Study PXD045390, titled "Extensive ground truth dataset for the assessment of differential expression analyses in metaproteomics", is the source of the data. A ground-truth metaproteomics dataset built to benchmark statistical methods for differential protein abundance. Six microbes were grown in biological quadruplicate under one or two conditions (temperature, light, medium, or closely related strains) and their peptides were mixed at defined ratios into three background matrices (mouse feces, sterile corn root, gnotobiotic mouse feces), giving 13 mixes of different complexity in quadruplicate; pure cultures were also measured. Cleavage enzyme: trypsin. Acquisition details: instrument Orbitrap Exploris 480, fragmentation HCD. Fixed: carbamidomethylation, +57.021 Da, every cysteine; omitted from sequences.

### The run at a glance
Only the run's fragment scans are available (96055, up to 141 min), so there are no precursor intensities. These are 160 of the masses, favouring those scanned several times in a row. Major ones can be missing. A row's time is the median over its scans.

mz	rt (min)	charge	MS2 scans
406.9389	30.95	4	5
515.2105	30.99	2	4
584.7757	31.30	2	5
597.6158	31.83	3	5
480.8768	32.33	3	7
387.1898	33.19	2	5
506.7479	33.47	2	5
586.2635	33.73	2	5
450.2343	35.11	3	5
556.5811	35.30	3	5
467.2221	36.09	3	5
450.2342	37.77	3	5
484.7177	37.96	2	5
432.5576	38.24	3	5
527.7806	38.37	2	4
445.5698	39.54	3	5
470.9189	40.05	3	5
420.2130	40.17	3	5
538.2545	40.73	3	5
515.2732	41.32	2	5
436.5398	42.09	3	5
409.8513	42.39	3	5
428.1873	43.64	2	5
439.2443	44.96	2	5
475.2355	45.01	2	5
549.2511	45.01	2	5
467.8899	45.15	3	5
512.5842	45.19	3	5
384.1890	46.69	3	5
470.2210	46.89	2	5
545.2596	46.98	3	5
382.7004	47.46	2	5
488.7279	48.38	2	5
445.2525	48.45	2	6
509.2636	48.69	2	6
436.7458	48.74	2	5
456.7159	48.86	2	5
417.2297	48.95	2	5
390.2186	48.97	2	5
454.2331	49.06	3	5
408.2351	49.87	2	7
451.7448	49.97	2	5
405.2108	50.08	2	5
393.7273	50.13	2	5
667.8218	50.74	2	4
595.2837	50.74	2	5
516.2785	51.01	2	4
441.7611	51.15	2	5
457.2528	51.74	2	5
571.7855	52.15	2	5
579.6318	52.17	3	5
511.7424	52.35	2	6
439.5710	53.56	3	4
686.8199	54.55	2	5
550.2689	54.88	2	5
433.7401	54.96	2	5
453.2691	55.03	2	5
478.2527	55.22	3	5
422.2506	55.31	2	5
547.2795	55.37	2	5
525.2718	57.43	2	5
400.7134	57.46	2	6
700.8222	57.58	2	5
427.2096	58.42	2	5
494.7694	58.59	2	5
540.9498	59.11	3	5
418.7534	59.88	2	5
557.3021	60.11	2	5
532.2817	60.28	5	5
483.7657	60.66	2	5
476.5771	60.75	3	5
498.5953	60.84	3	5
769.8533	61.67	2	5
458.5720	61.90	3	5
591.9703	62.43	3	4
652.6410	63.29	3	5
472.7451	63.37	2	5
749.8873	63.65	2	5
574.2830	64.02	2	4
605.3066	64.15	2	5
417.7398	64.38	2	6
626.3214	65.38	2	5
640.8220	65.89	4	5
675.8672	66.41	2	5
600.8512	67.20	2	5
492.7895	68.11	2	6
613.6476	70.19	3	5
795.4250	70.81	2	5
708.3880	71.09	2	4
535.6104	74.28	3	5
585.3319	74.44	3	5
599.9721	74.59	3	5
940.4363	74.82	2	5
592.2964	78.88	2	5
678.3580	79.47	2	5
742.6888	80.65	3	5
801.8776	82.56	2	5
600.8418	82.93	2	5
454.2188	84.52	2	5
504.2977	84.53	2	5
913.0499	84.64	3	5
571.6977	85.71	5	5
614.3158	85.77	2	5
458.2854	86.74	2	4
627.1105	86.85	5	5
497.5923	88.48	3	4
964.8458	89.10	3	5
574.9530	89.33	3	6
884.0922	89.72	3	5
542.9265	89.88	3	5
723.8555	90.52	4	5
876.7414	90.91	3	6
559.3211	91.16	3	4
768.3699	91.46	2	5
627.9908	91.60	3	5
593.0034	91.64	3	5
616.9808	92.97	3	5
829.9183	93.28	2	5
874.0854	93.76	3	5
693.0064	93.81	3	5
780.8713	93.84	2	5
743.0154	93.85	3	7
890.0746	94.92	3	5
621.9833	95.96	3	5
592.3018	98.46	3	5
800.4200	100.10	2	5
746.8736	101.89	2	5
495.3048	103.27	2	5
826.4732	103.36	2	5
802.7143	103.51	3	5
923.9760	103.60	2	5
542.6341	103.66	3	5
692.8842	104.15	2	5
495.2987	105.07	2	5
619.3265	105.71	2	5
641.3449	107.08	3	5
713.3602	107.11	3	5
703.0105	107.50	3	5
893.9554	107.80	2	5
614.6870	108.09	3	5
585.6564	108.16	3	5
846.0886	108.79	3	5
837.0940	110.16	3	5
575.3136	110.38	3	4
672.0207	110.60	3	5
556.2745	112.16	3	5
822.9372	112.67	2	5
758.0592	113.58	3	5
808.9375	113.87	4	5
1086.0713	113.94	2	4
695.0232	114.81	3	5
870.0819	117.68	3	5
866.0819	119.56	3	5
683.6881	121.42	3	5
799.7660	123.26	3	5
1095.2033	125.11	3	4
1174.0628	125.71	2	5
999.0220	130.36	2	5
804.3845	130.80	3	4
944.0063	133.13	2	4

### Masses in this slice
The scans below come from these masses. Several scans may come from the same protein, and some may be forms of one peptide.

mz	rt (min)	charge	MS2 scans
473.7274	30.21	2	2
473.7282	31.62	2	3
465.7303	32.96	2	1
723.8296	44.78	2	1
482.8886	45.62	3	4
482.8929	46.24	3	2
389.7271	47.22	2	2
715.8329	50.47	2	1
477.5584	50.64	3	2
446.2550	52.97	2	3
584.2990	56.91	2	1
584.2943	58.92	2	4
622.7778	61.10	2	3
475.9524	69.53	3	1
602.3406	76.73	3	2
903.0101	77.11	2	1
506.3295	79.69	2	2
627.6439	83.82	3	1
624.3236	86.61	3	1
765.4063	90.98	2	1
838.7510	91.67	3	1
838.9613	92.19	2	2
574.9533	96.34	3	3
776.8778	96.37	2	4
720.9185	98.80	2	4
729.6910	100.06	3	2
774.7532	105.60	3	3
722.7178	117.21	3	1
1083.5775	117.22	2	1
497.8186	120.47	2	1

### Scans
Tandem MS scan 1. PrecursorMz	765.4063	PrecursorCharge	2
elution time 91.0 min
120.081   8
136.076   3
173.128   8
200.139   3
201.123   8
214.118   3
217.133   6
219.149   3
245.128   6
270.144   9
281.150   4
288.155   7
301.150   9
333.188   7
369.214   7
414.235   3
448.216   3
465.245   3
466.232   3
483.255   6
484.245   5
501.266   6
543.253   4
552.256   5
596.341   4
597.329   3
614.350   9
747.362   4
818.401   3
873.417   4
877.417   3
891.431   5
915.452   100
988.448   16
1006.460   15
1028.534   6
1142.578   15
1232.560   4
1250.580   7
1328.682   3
Matches: {"SLSVNIPAGIEDGTR at M+1": "strong, 90%"}
Protein: Chaperone protein DnaJ (dnaJ, Q1MN12, Rhizobium johnstonii)
Fragment annotation:
ion	m/z
a_2	173.128
b_2	201.123
VN internal	214.118
b_3-H2O	270.144
b_3	288.155
SVN internal	301.150
y_3	333.188
b_4-H2O	369.214
LSVN internal	414.235
y_4	448.216
b_5-H2O	483.255
b_5	501.266
b_6-H2O	596.341
b_6-NH3	597.329
b_6	614.350
y_7	747.362
y_8	818.401
y_9	915.452
y_10	1028.534
y_11	1142.578
y_13	1328.682

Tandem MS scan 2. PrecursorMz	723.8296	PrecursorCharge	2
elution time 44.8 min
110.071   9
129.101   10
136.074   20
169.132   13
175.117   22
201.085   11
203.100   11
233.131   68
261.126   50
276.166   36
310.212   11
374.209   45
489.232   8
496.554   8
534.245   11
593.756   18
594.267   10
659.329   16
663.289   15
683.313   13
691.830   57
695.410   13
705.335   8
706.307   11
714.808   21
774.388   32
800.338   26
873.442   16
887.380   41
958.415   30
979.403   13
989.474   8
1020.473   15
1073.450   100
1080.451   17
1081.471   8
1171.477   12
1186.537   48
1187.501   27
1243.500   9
Matches: {"M[+15.9949]LIDASHEEETR": "very strong, 99%"}
Protein: Ribonuclease E (rne, Q1MIH4, Rhizobium johnstonii)
Fragment annotation:
ion	m/z
Imm-H	110.071
y_1	175.117
a_2	233.131
b_2	261.126
y_2	276.166
b_3-CH4SO	310.212
b_3	374.209
b_4	489.232
y_4	534.245
y_10^2	593.756
y_5	663.289
prec-CH4SO^2	691.830
prec-H2O^2	714.808
y_6	800.338
y_7	887.380
y_8	958.415
y_9	1073.450
b_10	1171.477
y_10	1186.537

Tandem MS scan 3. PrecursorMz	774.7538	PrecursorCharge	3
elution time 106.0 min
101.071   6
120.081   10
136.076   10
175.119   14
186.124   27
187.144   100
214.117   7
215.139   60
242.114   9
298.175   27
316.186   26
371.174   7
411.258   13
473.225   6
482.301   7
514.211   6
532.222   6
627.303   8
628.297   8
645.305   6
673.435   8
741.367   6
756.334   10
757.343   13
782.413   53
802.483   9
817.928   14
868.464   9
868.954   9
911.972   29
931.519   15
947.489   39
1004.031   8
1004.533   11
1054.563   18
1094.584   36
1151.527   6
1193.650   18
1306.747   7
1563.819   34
Matches: {"TLTLASTAPCLVYEEGSLIKR": "very strong, 99%"}
Protein: Ribonuclease E (rne, Q1MIH4, Rhizobium johnstonii)
Fragment annotation:
ion	m/z
Imm-Y	136.076
y_1	175.119
a_2	187.144
b_2	215.139
b_3-H2O	298.175
b_3	316.186
PCL internal	371.174
b_4-H2O	411.258
b_5-H2O	482.301
y_6	673.435
y_13^2	782.413
y_7	802.483
y_14^2	817.928
y_16^2	911.972
y_8	931.519
y_17^2	947.489
y_18^2	1004.031
y_18^2+i	1004.533
y_19^2	1054.563
y_9	1094.584
y_10	1193.650
y_11	1306.747
y_13	1563.819

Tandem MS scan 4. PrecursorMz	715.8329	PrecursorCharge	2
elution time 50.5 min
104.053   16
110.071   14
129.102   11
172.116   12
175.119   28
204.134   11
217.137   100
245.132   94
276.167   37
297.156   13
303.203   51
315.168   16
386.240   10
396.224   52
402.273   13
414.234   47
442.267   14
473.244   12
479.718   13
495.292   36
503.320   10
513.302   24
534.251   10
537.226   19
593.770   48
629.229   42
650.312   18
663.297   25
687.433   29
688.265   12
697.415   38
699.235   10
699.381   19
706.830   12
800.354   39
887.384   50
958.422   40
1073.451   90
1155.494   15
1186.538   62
Compared with scan 2, this peptide measures about 15.99 Da lighter. The peaks in common include that scan's y_4, y_5, y_6, y_7, y_8, y_9, y_10 and y_10^2. Shifted by that mass: scan 2's b_2 to 245.132, b_4 to 473.244, b_10 to 1155.494.
Matches: {"MLIDASHEEETR": "very strong, 99%"}
Protein: Ribonuclease E (rne, Q1MIH4, Rhizobium johnstonii)
Fragment annotation:
ion	m/z
Imm-M	104.053
Imm-H	110.071
y_1	175.119
a_2	217.137
b_2	245.132
y_2	276.167
b_4	473.244
y_8^2	479.718
y_4	534.251
y_9^2	537.226
y_10^2	593.770
y_11^2	650.312
y_5	663.297
prec-H2O^2	706.830
y_6	800.354
y_7	887.384
y_8	958.422
y_9	1073.451
b_10	1155.494
y_10	1186.538

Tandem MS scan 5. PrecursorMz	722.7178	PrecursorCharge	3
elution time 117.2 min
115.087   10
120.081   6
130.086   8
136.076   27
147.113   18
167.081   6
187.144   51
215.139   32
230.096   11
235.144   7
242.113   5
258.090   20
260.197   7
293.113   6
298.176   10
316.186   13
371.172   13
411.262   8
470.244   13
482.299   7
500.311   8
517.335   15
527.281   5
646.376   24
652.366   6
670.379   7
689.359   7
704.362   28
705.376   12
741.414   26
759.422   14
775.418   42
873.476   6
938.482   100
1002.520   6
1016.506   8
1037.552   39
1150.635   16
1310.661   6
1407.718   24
Relative to scan 3, the neutral mass is about 156.11 Da lighter. The peaks in common include that scan's b_2 and b_3. Shifted by that mass: scan 3's y_6 to 517.335 (y_5 here), y_7 to 646.376 (y_6 here), y_8 to 775.418 (y_7 here), y_9 to 938.482 (y_8 here), y_10 to 1037.552 (y_9 here).
Matches: {"TLTLASTAPCLVYEEGSLIK": "very strong, 99%"}
Protein: Ribonuclease E (rne, Q1MIH4, Rhizobium johnstonii)
Fragment annotation:
ion	m/z
y_1-NH3	130.086
Imm-Y	136.076
y_1	147.113
y_3^2	187.144
b_2	215.139
PC-CO internal	230.096
PC internal	258.090
y_2	260.197
YE internal	293.113
b_3-H2O	298.176
b_3	316.186
PCL internal	371.172
b_4-H2O	411.262
PCLV internal	470.244
b_5-H2O	482.299
b_5	500.311
y_5	517.335
y_6	646.376
b_7-H2O	670.379
y_12^2	704.362
b_8-H2O	741.414
b_8	759.422
y_7	775.418
y_8	938.482
b_10	1016.506
y_9	1037.552
y_10	1150.635
y_11	1310.661
y_12	1407.718

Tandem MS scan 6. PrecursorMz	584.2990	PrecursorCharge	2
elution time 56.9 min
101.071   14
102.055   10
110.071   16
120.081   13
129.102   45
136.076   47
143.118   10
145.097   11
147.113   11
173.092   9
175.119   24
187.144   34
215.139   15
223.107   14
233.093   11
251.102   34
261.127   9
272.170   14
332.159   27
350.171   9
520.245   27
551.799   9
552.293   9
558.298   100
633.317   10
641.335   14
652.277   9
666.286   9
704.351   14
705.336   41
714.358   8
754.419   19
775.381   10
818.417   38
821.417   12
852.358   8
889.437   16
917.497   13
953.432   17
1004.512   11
Matches: {"YSVLM[+15.9949]PNTAR": "strong, 90%"}
Protein: Ribonuclease E (rne, Q1MIH4, Rhizobium johnstonii)
Fragment annotation:
ion	m/z
Imm-Y	136.076
TA-CO internal	145.097
TA internal	173.092
y_1	175.119
a_2	223.107
b_2-H2O	233.093
b_2	251.102
LM[+15.9949] internal	261.127
b_3-H2O	332.159
b_3	350.171
prec-CH4SO^2	552.293
y_5	558.298
y_6-CH4SO	641.335
y_6	705.336
y_7-CH4SO	754.419
y_7	818.417
y_9	1004.512

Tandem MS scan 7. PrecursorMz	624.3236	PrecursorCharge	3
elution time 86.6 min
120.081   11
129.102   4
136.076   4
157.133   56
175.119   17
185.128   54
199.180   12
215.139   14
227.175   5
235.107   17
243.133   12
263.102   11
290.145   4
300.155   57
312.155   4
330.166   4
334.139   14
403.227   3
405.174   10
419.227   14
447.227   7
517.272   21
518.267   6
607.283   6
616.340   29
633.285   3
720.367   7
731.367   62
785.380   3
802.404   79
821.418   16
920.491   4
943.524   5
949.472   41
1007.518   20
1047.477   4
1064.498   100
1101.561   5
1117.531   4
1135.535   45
Matches: no peptide assigned
Seems to contain ions of: IADFADVNLDR, 2+, precursor 624.81. Ions: y_1 175.119, b_2 185.128, y_2 290.145, b_3 300.155, y_3 403.227, b_4 447.227, y_4 517.272, y_5 616.340, b_6 633.285, y_6 731.367, y_7 802.404, y_8 949.472, y_9 1064.498, y_10 1135.535

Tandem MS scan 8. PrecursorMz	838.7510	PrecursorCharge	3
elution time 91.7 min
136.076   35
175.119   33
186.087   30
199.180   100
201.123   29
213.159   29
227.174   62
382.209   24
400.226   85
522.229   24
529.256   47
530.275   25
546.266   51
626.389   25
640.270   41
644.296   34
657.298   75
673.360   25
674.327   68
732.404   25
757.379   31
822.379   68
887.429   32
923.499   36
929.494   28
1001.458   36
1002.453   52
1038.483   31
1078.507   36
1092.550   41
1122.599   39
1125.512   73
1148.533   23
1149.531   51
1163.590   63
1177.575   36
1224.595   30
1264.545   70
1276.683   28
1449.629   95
Matches: {"DLYNKDISEVIVSGEEGYREAK": "weak, 60%", "none of these": "weak, 40%"}
Protein: Ribonuclease E (rne, Q1MIH4, Rhizobium johnstonii), if the peptide is right
Fragment annotation:
ion	m/z
Imm-Y	136.076
a_2	201.123
b_16-H2O^2	887.429
y_9	1038.483
b_9	1078.507
y_10	1125.512
b_10	1177.575
y_11	1224.595

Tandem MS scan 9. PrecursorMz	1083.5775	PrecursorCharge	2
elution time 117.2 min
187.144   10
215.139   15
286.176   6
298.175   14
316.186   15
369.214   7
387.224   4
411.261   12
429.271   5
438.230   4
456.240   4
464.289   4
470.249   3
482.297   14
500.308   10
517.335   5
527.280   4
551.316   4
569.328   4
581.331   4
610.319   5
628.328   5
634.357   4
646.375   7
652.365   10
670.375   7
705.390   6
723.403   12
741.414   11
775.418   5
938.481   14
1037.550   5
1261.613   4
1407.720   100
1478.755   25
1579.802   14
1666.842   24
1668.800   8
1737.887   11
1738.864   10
The same neutral mass as scan 5, in a different charge state and at about the same time. Recurring here: that scan's b_3, b_5, y_5, y_6, y_7, y_8, y_9 and y_12.
Matches: {"TLTLASTAPCLVYEEGSLIK": "very strong, 99%"}
Protein: Ribonuclease E (rne, Q1MIH4, Rhizobium johnstonii)
Fragment annotation:
ion	m/z
a_2	187.144
b_2	215.139
TLA internal	286.176
b_3-H2O	298.175
b_3	316.186
b_4-H2O	411.261
b_4	429.271
b_5-H2O	482.297
b_5	500.308
y_5	517.335
b_6-H2O	569.328
y_6	646.375
b_7-H2O	670.375
b_8-H2O	741.414
y_7	775.418
y_8	938.481
y_9	1037.550
y_12	1407.720
y_13	1478.755
y_14	1579.802
y_15	1666.842
y_16	1737.887

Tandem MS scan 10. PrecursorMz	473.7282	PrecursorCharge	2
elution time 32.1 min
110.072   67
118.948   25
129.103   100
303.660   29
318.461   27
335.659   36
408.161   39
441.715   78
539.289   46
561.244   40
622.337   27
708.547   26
Matches: {"M[+15.9949]LM[+15.9949]PSHAK": "weak, 60%", "none of these": "weak, 40%"}
Protein: Ribonuclease E (rne, Q1MIH4, Rhizobium johnstonii), if the peptide is right
Fragment annotation:
ion	m/z
Imm-H	110.072
y_1-H2O	129.103
b_3	408.161
y_5	539.289

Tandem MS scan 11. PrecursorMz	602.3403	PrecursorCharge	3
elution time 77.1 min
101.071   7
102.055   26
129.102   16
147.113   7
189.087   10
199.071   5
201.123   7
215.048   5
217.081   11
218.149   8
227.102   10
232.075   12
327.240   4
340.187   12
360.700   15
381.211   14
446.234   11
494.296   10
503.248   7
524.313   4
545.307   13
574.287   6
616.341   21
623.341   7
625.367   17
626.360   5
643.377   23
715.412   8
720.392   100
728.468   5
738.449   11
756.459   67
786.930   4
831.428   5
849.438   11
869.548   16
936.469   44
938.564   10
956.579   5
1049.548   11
Matches: {"KVVQSTLLSEPELYAK": "very strong, 99%"}
Protein: non-specific protein-tyrosine kinase (PssP, Q1MD28, Rhizobium johnstonii)
Fragment annotation:
ion	m/z
Imm-Q	101.071
Imm-E	102.055
y_1-H2O	129.102
y_1	147.113
ST internal	189.087
SE-H2O internal	199.071
y_2-NH3	201.123
SE internal	217.081
y_2	218.149
EP internal	227.102
b_3	327.240
PEL internal	340.187
y_6^2	360.700
y_3	381.211
y_4	494.296
PELY internal	503.248
b_5-H2O	524.313
PELYA internal	574.287
y_5	623.341
b_6-H2O	625.367
b_6-NH3	626.360
b_6	643.377
y_6	720.392
a_7	728.468
b_7-H2O	738.449
b_7	756.459
y_7-H2O	831.428
y_7	849.438
b_8	869.548
y_8	936.469
b_9-H2O	938.564
b_9	956.579
y_9	1049.548
Probably co-isolated: ACFLRDPTQVAVAAER, 3+, precursor 601.98. Ions: b_2 232.075, y_4 446.234, y_5 545.307, y_6 616.341, y_7 715.412

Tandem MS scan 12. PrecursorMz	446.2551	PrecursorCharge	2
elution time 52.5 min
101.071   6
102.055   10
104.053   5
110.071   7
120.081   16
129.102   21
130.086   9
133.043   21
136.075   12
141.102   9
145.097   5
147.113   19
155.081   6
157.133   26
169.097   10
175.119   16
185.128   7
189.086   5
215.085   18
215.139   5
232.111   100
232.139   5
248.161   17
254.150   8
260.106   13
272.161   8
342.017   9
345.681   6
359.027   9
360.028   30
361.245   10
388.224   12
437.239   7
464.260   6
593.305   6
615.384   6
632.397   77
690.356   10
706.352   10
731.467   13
Matches: {"CVGTILTK": "strong, 90%"}
Protein: non-specific protein-tyrosine kinase (PssP, Q1MD28, Rhizobium johnstonii)
Fragment annotation:
ion	m/z
y_1-H2O	129.102
y_1-NH3	130.086
a_1	133.043
y_1	147.113
TI internal	215.139
a_2	232.111
y_2	248.161
GTI-H2O internal	254.150
b_2	260.106
GTI internal	272.161
y_3	361.245
y_6	632.397
y_7	731.467

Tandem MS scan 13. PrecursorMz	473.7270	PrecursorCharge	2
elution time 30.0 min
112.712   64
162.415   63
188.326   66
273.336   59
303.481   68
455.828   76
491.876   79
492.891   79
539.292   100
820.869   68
Matches: {"M[+15.9949]LM[+15.9949]PSHAK": "weak, 60%", "none of these": "weak, 40%"}
Protein: Ribonuclease E (rne, Q1MIH4, Rhizobium johnstonii), if the peptide is right
Fragment annotation:
ion	m/z
y_5	539.292

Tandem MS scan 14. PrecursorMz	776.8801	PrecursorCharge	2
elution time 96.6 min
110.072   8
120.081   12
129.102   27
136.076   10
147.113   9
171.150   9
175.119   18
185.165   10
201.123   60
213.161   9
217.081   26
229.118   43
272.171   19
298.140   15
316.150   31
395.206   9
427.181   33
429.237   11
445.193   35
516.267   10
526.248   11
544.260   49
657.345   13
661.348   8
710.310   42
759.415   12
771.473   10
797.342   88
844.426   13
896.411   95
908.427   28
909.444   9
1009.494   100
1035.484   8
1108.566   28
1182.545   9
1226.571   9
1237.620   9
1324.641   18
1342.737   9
Matches: {"DISEVIVSGEEGYR": "very strong, 99%"}
Protein: Ribonuclease E (rne, Q1MIH4, Rhizobium johnstonii)
Fragment annotation:
ion	m/z
Imm-Y	136.076
y_1	175.119
VI-CO internal	185.165
a_2	201.123
VI internal	213.161
SE internal	217.081
b_2	229.118
b_3-H2O	298.140
b_3	316.150
y_3	395.206
b_4-H2O	427.181
ISEV internal	429.237
b_4	445.193
a_5	516.267
b_5-H2O	526.248
b_5	544.260
b_6	657.345
y_6	710.310
y_7	797.342
y_8	896.411
y_9	1009.494
y_10	1108.566
y_12	1324.641

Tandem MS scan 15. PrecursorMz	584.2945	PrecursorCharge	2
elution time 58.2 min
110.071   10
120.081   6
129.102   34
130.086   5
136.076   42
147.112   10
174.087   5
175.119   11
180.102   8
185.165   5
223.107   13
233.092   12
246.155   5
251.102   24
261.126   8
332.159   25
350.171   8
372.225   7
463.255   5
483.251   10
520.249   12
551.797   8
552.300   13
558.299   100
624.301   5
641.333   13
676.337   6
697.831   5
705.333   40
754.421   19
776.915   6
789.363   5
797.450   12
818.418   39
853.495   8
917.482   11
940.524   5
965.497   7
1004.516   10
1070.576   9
The same precursor as scan 6. The peaks in common include that scan's b_2, b_3, y_1, y_5, y_6, y_7 and y_9.
Matches: {"YSVLM[+15.9949]PNTAR": "very strong, 99%"}
Protein: Ribonuclease E (rne, Q1MIH4, Rhizobium johnstonii)
Fragment annotation:
ion	m/z
Imm-Y	136.076
y_1	175.119
a_2	223.107
b_2-H2O	233.092
y_2	246.155
b_2	251.102
LM[+15.9949] internal	261.126
b_3-H2O	332.159
b_3	350.171
b_4	463.255
y_5	558.299
y_6-CH4SO	641.333
y_6	705.333
y_7-CH4SO	754.421
y_7	818.418
y_8	917.482
y_9-CH4SO	940.524
y_9	1004.516

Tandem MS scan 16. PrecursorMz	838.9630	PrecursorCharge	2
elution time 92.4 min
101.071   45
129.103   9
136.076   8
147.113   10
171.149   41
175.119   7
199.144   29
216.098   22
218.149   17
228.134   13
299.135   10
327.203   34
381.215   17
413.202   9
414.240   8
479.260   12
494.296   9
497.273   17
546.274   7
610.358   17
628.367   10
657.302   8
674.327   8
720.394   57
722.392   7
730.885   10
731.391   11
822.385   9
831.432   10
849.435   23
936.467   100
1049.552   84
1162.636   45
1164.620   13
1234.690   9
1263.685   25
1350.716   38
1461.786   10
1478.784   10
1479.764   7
Compared with scan 11, the neutral mass is about 128.09 Da lighter. The peaks in common include scan 11's y_1, y_2, y_3, y_4, y_6, y_7, y_8 and y_9. Shifted by that mass: scan 11's b_7 to 628.367 (b_6 here).
Matches: {"VVQSTLLSEPELYAK": "very strong, 99%"}
Protein: non-specific protein-tyrosine kinase (PssP, Q1MD28, Rhizobium johnstonii)
Fragment annotation:
ion	m/z
Imm-Q	101.071
y_1-H2O	129.103
Imm-Y	136.076
y_1	147.113
a_2	171.149
b_2	199.144
QS internal	216.098
y_2	218.149
VQ internal	228.134
b_3	327.203
y_3	381.215
y_4	494.296
b_5-H2O	497.273
b_6-H2O	610.358
b_6	628.367
y_6	720.394
y_13-H2O^2	730.885
y_13-H2O^2+i	731.391
y_7-H2O	831.432
y_7	849.435
y_8	936.467
y_9	1049.552
y_10	1162.636
y_11	1263.685
y_12	1350.716
y_13	1478.784

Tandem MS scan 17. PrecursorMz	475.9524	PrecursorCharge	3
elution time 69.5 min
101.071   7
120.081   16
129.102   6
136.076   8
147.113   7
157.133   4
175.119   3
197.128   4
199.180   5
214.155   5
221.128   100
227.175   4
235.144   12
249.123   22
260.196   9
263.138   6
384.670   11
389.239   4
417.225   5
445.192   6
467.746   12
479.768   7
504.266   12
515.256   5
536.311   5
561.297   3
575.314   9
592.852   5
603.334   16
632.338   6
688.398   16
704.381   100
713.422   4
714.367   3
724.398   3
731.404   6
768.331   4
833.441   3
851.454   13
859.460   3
Matches: {"QILLVQVAKEER": "strong, 90%"}
Protein: Ribonuclease E (rne, Q1MIH4, Rhizobium johnstonii)
Fragment annotation:
ion	m/z
a_1	101.071
y_1	175.119
a_2	214.155
y_8^2	479.768
y_9^2	536.311
y_4	561.297
y_10^2	592.852
y_5	632.338
prec^2	713.422
y_6	731.404
y_7	859.460
Probably co-isolated: TFTVDELK, 2+, precursor 476.75. Ions: y_1 147.113, b_2 249.123, y_2 260.196, y_3 389.239, y_4 504.266, y_5 603.334, y_6 704.381, y_7 851.454

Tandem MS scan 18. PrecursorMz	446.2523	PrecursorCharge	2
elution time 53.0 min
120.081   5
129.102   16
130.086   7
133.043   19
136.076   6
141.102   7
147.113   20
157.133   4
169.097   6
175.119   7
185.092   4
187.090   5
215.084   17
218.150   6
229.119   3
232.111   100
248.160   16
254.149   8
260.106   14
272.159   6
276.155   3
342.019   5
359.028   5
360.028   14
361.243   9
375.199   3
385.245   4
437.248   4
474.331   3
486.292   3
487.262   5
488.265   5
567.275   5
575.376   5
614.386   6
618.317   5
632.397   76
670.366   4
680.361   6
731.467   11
Same precursor as scan 12 and at about the same time. The peaks in common include scan 12's b_2, y_1, y_2, y_3, y_6 and y_7.
Matches: {"CVGTILTK": "very strong, 99%"}
Protein: non-specific protein-tyrosine kinase (PssP, Q1MD28, Rhizobium johnstonii)
Fragment annotation:
ion	m/z
y_1-H2O	129.102
y_1-NH3	130.086
a_1	133.043
y_1	147.113
a_2	232.111
y_2	248.160
GTI-H2O internal	254.149
b_2	260.106
GTI internal	272.159
y_3	361.243
GTIL internal	385.245
prec-H2O^2	437.248
y_4	474.331
y_5	575.376
y_6-H2O	614.386
y_6	632.397
y_7	731.467

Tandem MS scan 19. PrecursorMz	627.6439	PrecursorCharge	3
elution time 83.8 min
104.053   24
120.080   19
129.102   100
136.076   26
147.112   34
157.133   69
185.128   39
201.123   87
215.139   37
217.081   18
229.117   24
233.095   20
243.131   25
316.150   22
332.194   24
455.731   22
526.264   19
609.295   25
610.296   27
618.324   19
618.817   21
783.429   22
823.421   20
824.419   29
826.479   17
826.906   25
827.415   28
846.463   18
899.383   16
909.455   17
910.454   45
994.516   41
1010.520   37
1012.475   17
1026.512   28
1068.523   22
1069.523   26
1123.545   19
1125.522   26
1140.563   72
Compared with scan 14, this peptide measures about 328.16 Da heavier. Recurring here: scan 14's b_2 and b_3. Shifted by that mass: scan 14's y_7 to 1125.522 (y_10 here).
Matches: {"DISEVIVSGEEGYREAK": "strong, 90%"}
Protein: Ribonuclease E (rne, Q1MIH4, Rhizobium johnstonii)
Fragment annotation:
ion	m/z
y_1-H2O	129.102
Imm-Y	136.076
y_1	147.112
a_2	201.123
b_2	229.117
b_3	316.150
y_15^2	826.906
y_15^2+i	827.415
y_10	1125.522

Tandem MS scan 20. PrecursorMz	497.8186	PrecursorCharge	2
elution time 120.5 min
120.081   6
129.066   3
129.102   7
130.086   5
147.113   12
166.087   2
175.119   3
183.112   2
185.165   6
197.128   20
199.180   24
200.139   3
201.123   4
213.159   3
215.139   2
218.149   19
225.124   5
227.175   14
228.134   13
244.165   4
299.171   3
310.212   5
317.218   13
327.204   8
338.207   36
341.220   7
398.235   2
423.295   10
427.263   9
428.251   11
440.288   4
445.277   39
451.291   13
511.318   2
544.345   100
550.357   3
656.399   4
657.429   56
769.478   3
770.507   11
Matches: {"[-17.0265]-QILLVQVAK": "very strong, 99%"}
Protein: Ribonuclease E (rne, Q1MIH4, Rhizobium johnstonii)
Fragment annotation:
ion	m/z
y_1-H2O	129.102
y_1-NH3	130.086
y_1	147.113
LV-CO internal	185.165
a_2	197.128
IL-CO internal	199.180
y_2-H2O	200.139
y_2-NH3	201.123
LV internal	213.159
y_2	218.149
b_2	225.124
IL internal	227.175
VQ internal	228.134
QVA internal	299.171
a_3	310.212
y_3	317.218
VQV internal	327.204
b_3	338.207
LVQ internal	341.220
a_4	423.295
y_4-H2O	427.263
y_4-NH3	428.251
LVQV internal	440.288
y_4	445.277
b_4	451.291
y_5	544.345
b_5	550.357
y_6	657.429
y_7	770.507

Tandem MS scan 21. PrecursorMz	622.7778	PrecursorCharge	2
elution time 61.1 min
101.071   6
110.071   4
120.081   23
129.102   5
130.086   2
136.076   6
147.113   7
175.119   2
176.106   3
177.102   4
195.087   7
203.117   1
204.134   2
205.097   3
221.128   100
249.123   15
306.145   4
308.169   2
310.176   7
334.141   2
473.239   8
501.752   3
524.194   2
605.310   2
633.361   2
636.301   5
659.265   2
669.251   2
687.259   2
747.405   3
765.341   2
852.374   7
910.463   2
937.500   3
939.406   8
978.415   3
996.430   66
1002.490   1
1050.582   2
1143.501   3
Matches: {"TFGSSEYYYK": "very strong, 99%"}
Protein: non-specific protein-tyrosine kinase (PssP, Q1MD28, Rhizobium johnstonii)
Fragment annotation:
ion	m/z
Imm-F	120.081
y_1-H2O	129.102
y_1-NH3	130.086
Imm-Y	136.076
y_1	147.113
FG-CO internal	177.102
FG internal	205.097
a_2	221.128
b_2	249.123
b_3	306.145
y_2	310.176
y_3	473.239
y_4	636.301
y_5	765.341
y_6	852.374
y_7	939.406
y_8-H2O	978.415
y_8	996.430
y_9	1143.501

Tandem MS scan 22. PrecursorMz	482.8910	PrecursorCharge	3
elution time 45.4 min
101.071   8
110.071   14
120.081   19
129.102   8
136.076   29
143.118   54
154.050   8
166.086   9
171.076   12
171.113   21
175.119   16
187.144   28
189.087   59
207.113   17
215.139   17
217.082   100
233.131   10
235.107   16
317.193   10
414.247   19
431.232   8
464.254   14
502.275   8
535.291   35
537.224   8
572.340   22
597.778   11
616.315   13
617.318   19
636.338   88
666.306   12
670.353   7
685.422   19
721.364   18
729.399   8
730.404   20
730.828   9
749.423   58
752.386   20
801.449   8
Matches: {"M[+15.9949]LIDASHEEETR": "weak, 60%", "none of these": "weak, 40%"}
Protein: Ribonuclease E (rne, Q1MIH4, Rhizobium johnstonii), if the peptide is right
Fragment annotation:
ion	m/z
Imm-H	110.071
y_1	175.119
a_2	233.131
y_9^2	537.224
Probably co-isolated: SEITAAM[+15.9949]VK, 2+, precursor 483.25. Ions: b_2 217.082, y_4 464.254, y_5 535.291, y_6 636.338, y_7 749.423

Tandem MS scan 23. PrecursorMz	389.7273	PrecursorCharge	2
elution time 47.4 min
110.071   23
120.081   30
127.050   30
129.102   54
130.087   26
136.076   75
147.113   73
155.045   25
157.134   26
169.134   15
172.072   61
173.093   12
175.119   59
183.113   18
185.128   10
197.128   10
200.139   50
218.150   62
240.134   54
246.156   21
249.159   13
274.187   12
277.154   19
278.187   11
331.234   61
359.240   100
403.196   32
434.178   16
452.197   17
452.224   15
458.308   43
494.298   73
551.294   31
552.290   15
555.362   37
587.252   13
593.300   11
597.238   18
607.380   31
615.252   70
Matches: {"GNIYLAK": "very strong, 98%"}
Protein: Ribonuclease E (rne, Q1MIH4, Rhizobium johnstonii)
Fragment annotation:
ion	m/z
y_1-H2O	129.102
y_1-NH3	130.087
Imm-Y	136.076
y_1	147.113
b_2-NH3	155.045
b_2	172.072
y_2-H2O	200.139
y_2	218.150
y_3	331.234
y_4	494.298
y_5	607.380
Probably co-isolated: EGHGAYPVLAR, 3+, precursor 390.54. Ions: y_1 175.119, y_2 246.156, y_3 359.240, y_4 458.308, y_5 555.362, b_6 615.252

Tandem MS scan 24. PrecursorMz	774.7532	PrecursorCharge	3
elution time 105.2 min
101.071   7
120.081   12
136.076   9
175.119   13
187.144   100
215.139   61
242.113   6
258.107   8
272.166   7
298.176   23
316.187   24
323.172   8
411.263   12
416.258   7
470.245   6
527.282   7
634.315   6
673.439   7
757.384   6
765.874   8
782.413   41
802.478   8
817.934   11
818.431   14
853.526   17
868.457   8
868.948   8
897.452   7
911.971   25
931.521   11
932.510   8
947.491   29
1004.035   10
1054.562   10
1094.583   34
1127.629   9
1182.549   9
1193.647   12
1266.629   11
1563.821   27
Same precursor as scan 3. Recurring here: scan 3's y_10, y_13, y_13^2, y_14^2, y_16^2, y_17^2, y_18^2 and y_19^2.
Matches: {"TLTLASTAPCLVYEEGSLIKR": "very strong, 99%"}
Protein: Ribonuclease E (rne, Q1MIH4, Rhizobium johnstonii)
Fragment annotation:
ion	m/z
Imm-Y	136.076
y_1	175.119
a_2	187.144
b_2	215.139
b_3-H2O	298.176
b_3	316.187
b_4-H2O	411.263
PCLV internal	470.245
y_6	673.439
y_13^2	782.413
y_7	802.478
y_14^2	817.934
y_14^2+i	818.431
y_15^2	868.457
y_16^2	911.971
y_8	931.521
y_17^2	947.491
y_18^2	1004.035
y_19^2	1054.562
y_9	1094.583
y_10	1193.647
y_13	1563.821

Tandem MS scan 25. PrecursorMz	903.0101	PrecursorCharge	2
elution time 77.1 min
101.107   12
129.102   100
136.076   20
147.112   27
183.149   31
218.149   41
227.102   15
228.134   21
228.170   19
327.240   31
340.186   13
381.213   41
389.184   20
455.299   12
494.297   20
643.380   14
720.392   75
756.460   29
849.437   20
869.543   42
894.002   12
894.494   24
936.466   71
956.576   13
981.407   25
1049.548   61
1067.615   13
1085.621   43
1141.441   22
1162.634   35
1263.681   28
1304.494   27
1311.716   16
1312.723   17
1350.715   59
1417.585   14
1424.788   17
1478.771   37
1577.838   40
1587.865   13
The same neutral mass as scan 11, in a different charge state and at about the same time. Shared peaks include scan 11's y_1, y_2, y_3, y_4, y_6, y_7, y_8 and y_9.
Matches: {"KVVQSTLLSEPELYAK": "very strong, 99%"}
Protein: non-specific protein-tyrosine kinase (PssP, Q1MD28, Rhizobium johnstonii)
Fragment annotation:
ion	m/z
a_1	101.107
y_1-H2O	129.102
Imm-Y	136.076
y_1	147.112
y_2	218.149
EP internal	227.102
VQ internal	228.134
b_2	228.170
b_3	327.240
PEL internal	340.186
y_3	381.213
b_4	455.299
y_4	494.297
b_6	643.380
y_6	720.392
b_7	756.460
y_7	849.437
b_8	869.543
prec-H2O^2	894.002
prec-NH3^2	894.494
y_8	936.466
b_9	956.576
y_9	1049.548
b_10-H2O	1067.615
b_10	1085.621
y_10	1162.634
y_11	1263.681
b_12	1311.716
b_12+i	1312.723
y_12	1350.715
b_13	1424.788
y_13	1478.771
y_14	1577.838
b_14	1587.865

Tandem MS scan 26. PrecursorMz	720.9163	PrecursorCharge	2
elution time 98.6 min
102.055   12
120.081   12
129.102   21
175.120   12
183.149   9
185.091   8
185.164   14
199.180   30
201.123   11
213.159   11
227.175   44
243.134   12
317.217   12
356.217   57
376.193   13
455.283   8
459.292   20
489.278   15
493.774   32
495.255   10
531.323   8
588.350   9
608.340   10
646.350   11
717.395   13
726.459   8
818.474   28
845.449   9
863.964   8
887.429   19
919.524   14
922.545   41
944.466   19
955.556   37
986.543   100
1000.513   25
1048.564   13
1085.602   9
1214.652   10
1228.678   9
Matches: {"LLEVPQGM[+15.9949]GVILR": "strong, 90%"}
Protein: Ribonuclease E (rne, Q1MIH4, Rhizobium johnstonii)
Fragment annotation:
ion	m/z
Imm-E	102.055
y_1	175.120
a_2	199.180
b_2	227.175
b_3	356.217
b_4	455.283
y_9^2	493.774
y_9-CH4SO	922.545
y_9	986.543
y_10	1085.602
y_11	1214.652
Probably co-isolated: GLM[+15.9949]AKPSGEIIETPIISNFK, 3+, precursor 721.06. Ions: y_4 495.255, y_5 608.340, y_7 818.474, b_9 887.429, y_8 919.524, b_10 1000.513, y_9 1048.564

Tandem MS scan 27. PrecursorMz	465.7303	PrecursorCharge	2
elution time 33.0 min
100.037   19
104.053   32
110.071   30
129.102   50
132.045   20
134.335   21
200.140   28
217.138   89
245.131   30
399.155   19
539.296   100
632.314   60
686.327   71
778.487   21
Matches: {"MLM[+15.9949]PSHAK": "strong, 90%"}
Protein: Ribonuclease E (rne, Q1MIH4, Rhizobium johnstonii)
Fragment annotation:
ion	m/z
Imm-M	104.053
Imm-H	110.071
y_1-H2O	129.102
y_2-H2O	200.140
a_2	217.138
b_2	245.131
y_5	539.296
y_6	686.327

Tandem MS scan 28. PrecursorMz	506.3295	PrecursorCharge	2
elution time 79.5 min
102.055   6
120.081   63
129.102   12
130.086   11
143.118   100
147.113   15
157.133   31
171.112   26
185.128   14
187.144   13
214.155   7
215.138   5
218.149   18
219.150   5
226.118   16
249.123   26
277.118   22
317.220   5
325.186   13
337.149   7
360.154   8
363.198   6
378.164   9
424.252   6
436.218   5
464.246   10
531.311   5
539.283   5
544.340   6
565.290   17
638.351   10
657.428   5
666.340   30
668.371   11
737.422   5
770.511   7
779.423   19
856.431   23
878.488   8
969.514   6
Compared with scan 20, the neutral mass is about 17.02 Da heavier. Recurring here: that scan's y_1, y_2, y_3, y_5, y_6 and y_7.
Matches: {"QILLVQVAK": "strong, 90%"}
Protein: Ribonuclease E (rne, Q1MIH4, Rhizobium johnstonii)
Fragment annotation:
ion	m/z
y_1-H2O	129.102
y_1-NH3	130.086
y_1	147.113
a_2	214.155
y_2	218.149
y_2+i	219.150
y_3	317.220
y_5	544.340
y_6	657.428
y_7	770.511
Probably co-isolated: AIEPQVVITTTTSR, 3+, precursor 505.95. Ions: b_2 185.128, y_3 363.198, y_4 464.246, b_5 539.283, y_5 565.290, b_6 638.351, y_6 666.340, b_7 737.422, y_7 779.423, y_8 878.488

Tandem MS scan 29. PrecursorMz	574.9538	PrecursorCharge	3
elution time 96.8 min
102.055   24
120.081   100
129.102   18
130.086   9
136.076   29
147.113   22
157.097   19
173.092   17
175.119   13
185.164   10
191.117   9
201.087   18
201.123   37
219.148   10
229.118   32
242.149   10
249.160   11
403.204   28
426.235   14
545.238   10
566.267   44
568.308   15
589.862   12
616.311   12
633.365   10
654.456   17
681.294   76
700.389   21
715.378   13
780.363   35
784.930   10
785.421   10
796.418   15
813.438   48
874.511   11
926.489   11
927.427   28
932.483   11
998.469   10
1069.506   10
Matches: {"VEPSLQAAFVDYGGNR": "very strong, 99%"}
Protein: Ribonuclease E (rne, Q1MIH4, Rhizobium johnstonii)
Fragment annotation:
ion	m/z
Imm-E	102.055
Imm-F	120.081
Imm-Y	136.076
y_1	175.119
a_2	201.123
b_2	229.118
LQ internal	242.149
y_4	403.204
PSLQ internal	426.235
y_5	566.267
PSLQAA internal	568.308
y_6	681.294
y_7	780.363
b_8	796.418
y_8	927.427
y_9	998.469
y_10	1069.506

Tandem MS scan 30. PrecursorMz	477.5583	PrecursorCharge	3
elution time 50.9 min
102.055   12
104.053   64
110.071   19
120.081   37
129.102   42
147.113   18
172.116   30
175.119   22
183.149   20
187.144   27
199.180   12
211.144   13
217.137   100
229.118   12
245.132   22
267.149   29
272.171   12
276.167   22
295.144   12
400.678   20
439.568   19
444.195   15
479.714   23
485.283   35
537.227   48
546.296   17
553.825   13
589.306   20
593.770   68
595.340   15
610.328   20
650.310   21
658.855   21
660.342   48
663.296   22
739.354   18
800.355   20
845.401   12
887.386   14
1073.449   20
The same neutral mass as scan 4, at another charge and at about the same time. Shared peaks include that scan's y_5, y_6, y_7, y_8^2, y_9, y_9^2, y_10^2 and y_11^2.
Matches: {"MLIDASHEEETR": "very strong, 99%"}
Protein: Ribonuclease E (rne, Q1MIH4, Rhizobium johnstonii)
Fragment annotation:
ion	m/z
Imm-E	102.055
Imm-M	104.053
Imm-H	110.071
y_1	175.119
a_2	217.137
ID internal	229.118
b_2	245.132
y_2	276.167
y_6^2	400.678
y_7^2	444.195
y_8^2	479.714
y_9^2	537.227
y_10^2	593.770
y_11^2	650.310
y_5	663.296
y_6	800.355
y_7	887.386
y_9	1073.449

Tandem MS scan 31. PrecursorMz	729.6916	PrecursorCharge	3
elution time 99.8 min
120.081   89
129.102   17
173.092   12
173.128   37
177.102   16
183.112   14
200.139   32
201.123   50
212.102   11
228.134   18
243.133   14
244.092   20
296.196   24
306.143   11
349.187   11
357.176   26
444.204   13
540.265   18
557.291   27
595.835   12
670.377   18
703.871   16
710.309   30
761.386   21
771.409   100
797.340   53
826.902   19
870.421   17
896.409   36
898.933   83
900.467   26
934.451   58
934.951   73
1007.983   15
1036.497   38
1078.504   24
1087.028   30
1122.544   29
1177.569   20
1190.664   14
Matches: {"DLYNKDISEVIVSGEEGYR at M+1": "strong, 90%"}
Protein: Ribonuclease E (rne, Q1MIH4, Rhizobium johnstonii)
Fragment annotation:
ion	m/z
a_2	201.123
y_6	710.309
y_7	797.340
y_8	896.409
b_9	1078.504
b_10	1177.569

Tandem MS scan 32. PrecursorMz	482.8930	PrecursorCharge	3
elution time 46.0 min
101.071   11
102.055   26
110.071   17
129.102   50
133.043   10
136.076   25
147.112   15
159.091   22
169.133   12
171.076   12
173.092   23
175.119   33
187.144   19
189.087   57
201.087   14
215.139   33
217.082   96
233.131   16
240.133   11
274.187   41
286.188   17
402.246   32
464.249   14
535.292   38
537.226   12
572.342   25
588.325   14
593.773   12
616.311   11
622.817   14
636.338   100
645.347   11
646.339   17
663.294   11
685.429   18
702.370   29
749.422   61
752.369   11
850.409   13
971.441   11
Relative to scan 30, the neutral mass is about 16.00 Da heavier. The peaks in common include scan 30's y_1, y_5, y_9^2 and y_10^2.
Matches: {"M[+15.9949]LIDASHEEETR": "strong, 90%"}
Protein: Ribonuclease E (rne, Q1MIH4, Rhizobium johnstonii)
Fragment annotation:
ion	m/z
Imm-E	102.055
Imm-H	110.071
y_1	175.119
a_2	233.131
y_9^2	537.226
y_10^2	593.773
y_5	663.294
Probably co-isolated: LEKQDEGGWQVR, 3+, precursor 482.24. Ions: y_2 274.187, y_3 402.246, y_4 588.325, y_5 645.347, y_6 702.370

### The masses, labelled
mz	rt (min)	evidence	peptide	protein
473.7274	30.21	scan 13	M[+15.9949]LM[+15.9949]PSHAK (uncertain)	rne, if the peptide is right
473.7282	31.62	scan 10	M[+15.9949]LM[+15.9949]PSHAK (uncertain)	rne, if the peptide is right
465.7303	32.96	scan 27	MLM[+15.9949]PSHAK	rne
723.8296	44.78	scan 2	M[+15.9949]LIDASHEEETR	rne
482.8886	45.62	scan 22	M[+15.9949]LIDASHEEETR (uncertain)	rne, if the peptide is right
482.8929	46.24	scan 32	M[+15.9949]LIDASHEEETR	rne
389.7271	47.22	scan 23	GNIYLAK	rne
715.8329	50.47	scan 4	MLIDASHEEETR	rne
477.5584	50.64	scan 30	MLIDASHEEETR	rne
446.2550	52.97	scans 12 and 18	CVGTILTK	PssP
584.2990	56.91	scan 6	YSVLM[+15.9949]PNTAR	rne
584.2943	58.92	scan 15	YSVLM[+15.9949]PNTAR	rne
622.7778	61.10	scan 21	TFGSSEYYYK	PssP
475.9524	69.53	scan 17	QILLVQVAKEER	rne
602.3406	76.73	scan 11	KVVQSTLLSEPELYAK	PssP
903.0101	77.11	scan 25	KVVQSTLLSEPELYAK	PssP
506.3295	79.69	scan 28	QILLVQVAK	rne
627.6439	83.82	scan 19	DISEVIVSGEEGYREAK	rne
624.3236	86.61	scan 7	not assigned	-
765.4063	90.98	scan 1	SLSVNIPAGIEDGTR at M+1	dnaJ
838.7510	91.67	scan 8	DLYNKDISEVIVSGEEGYREAK (uncertain)	rne, if the peptide is right
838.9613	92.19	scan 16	VVQSTLLSEPELYAK	PssP
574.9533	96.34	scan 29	VEPSLQAAFVDYGGNR	rne
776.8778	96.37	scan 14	DISEVIVSGEEGYR	rne
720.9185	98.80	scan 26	LLEVPQGM[+15.9949]GVILR	rne
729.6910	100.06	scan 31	DLYNKDISEVIVSGEEGYR at M+1	rne
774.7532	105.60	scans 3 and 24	TLTLASTAPCLVYEEGSLIKR	rne
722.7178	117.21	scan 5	TLTLASTAPCLVYEEGSLIK	rne
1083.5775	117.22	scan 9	TLTLASTAPCLVYEEGSLIK	rne
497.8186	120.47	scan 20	[-17.0265]-QILLVQVAK	rne

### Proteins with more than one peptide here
- Scans 2, 3, 4, 5, 6, 9, 14, 15, 17, 19, 20, 23, 24, 26, 27, 28, 29, 30, 31 and 32: 13 peptides of Ribonuclease E (rne, Q1MIH4, Rhizobium johnstonii). These scans cover residues 5-16, 40-46, 50-65, 275-286, 303-312, 335-347, 374-394, 398-419 and 424-431 of its 957 residues. Scans 8, 10, 13 and 22 may belong here too.
- Scans 11, 12, 16, 18, 21 and 25: 4 peptides of non-specific protein-tyrosine kinase (PssP, Q1MD28, Rhizobium johnstonii). These scans cover residues 706-729 and 740-749 of its 758 residues.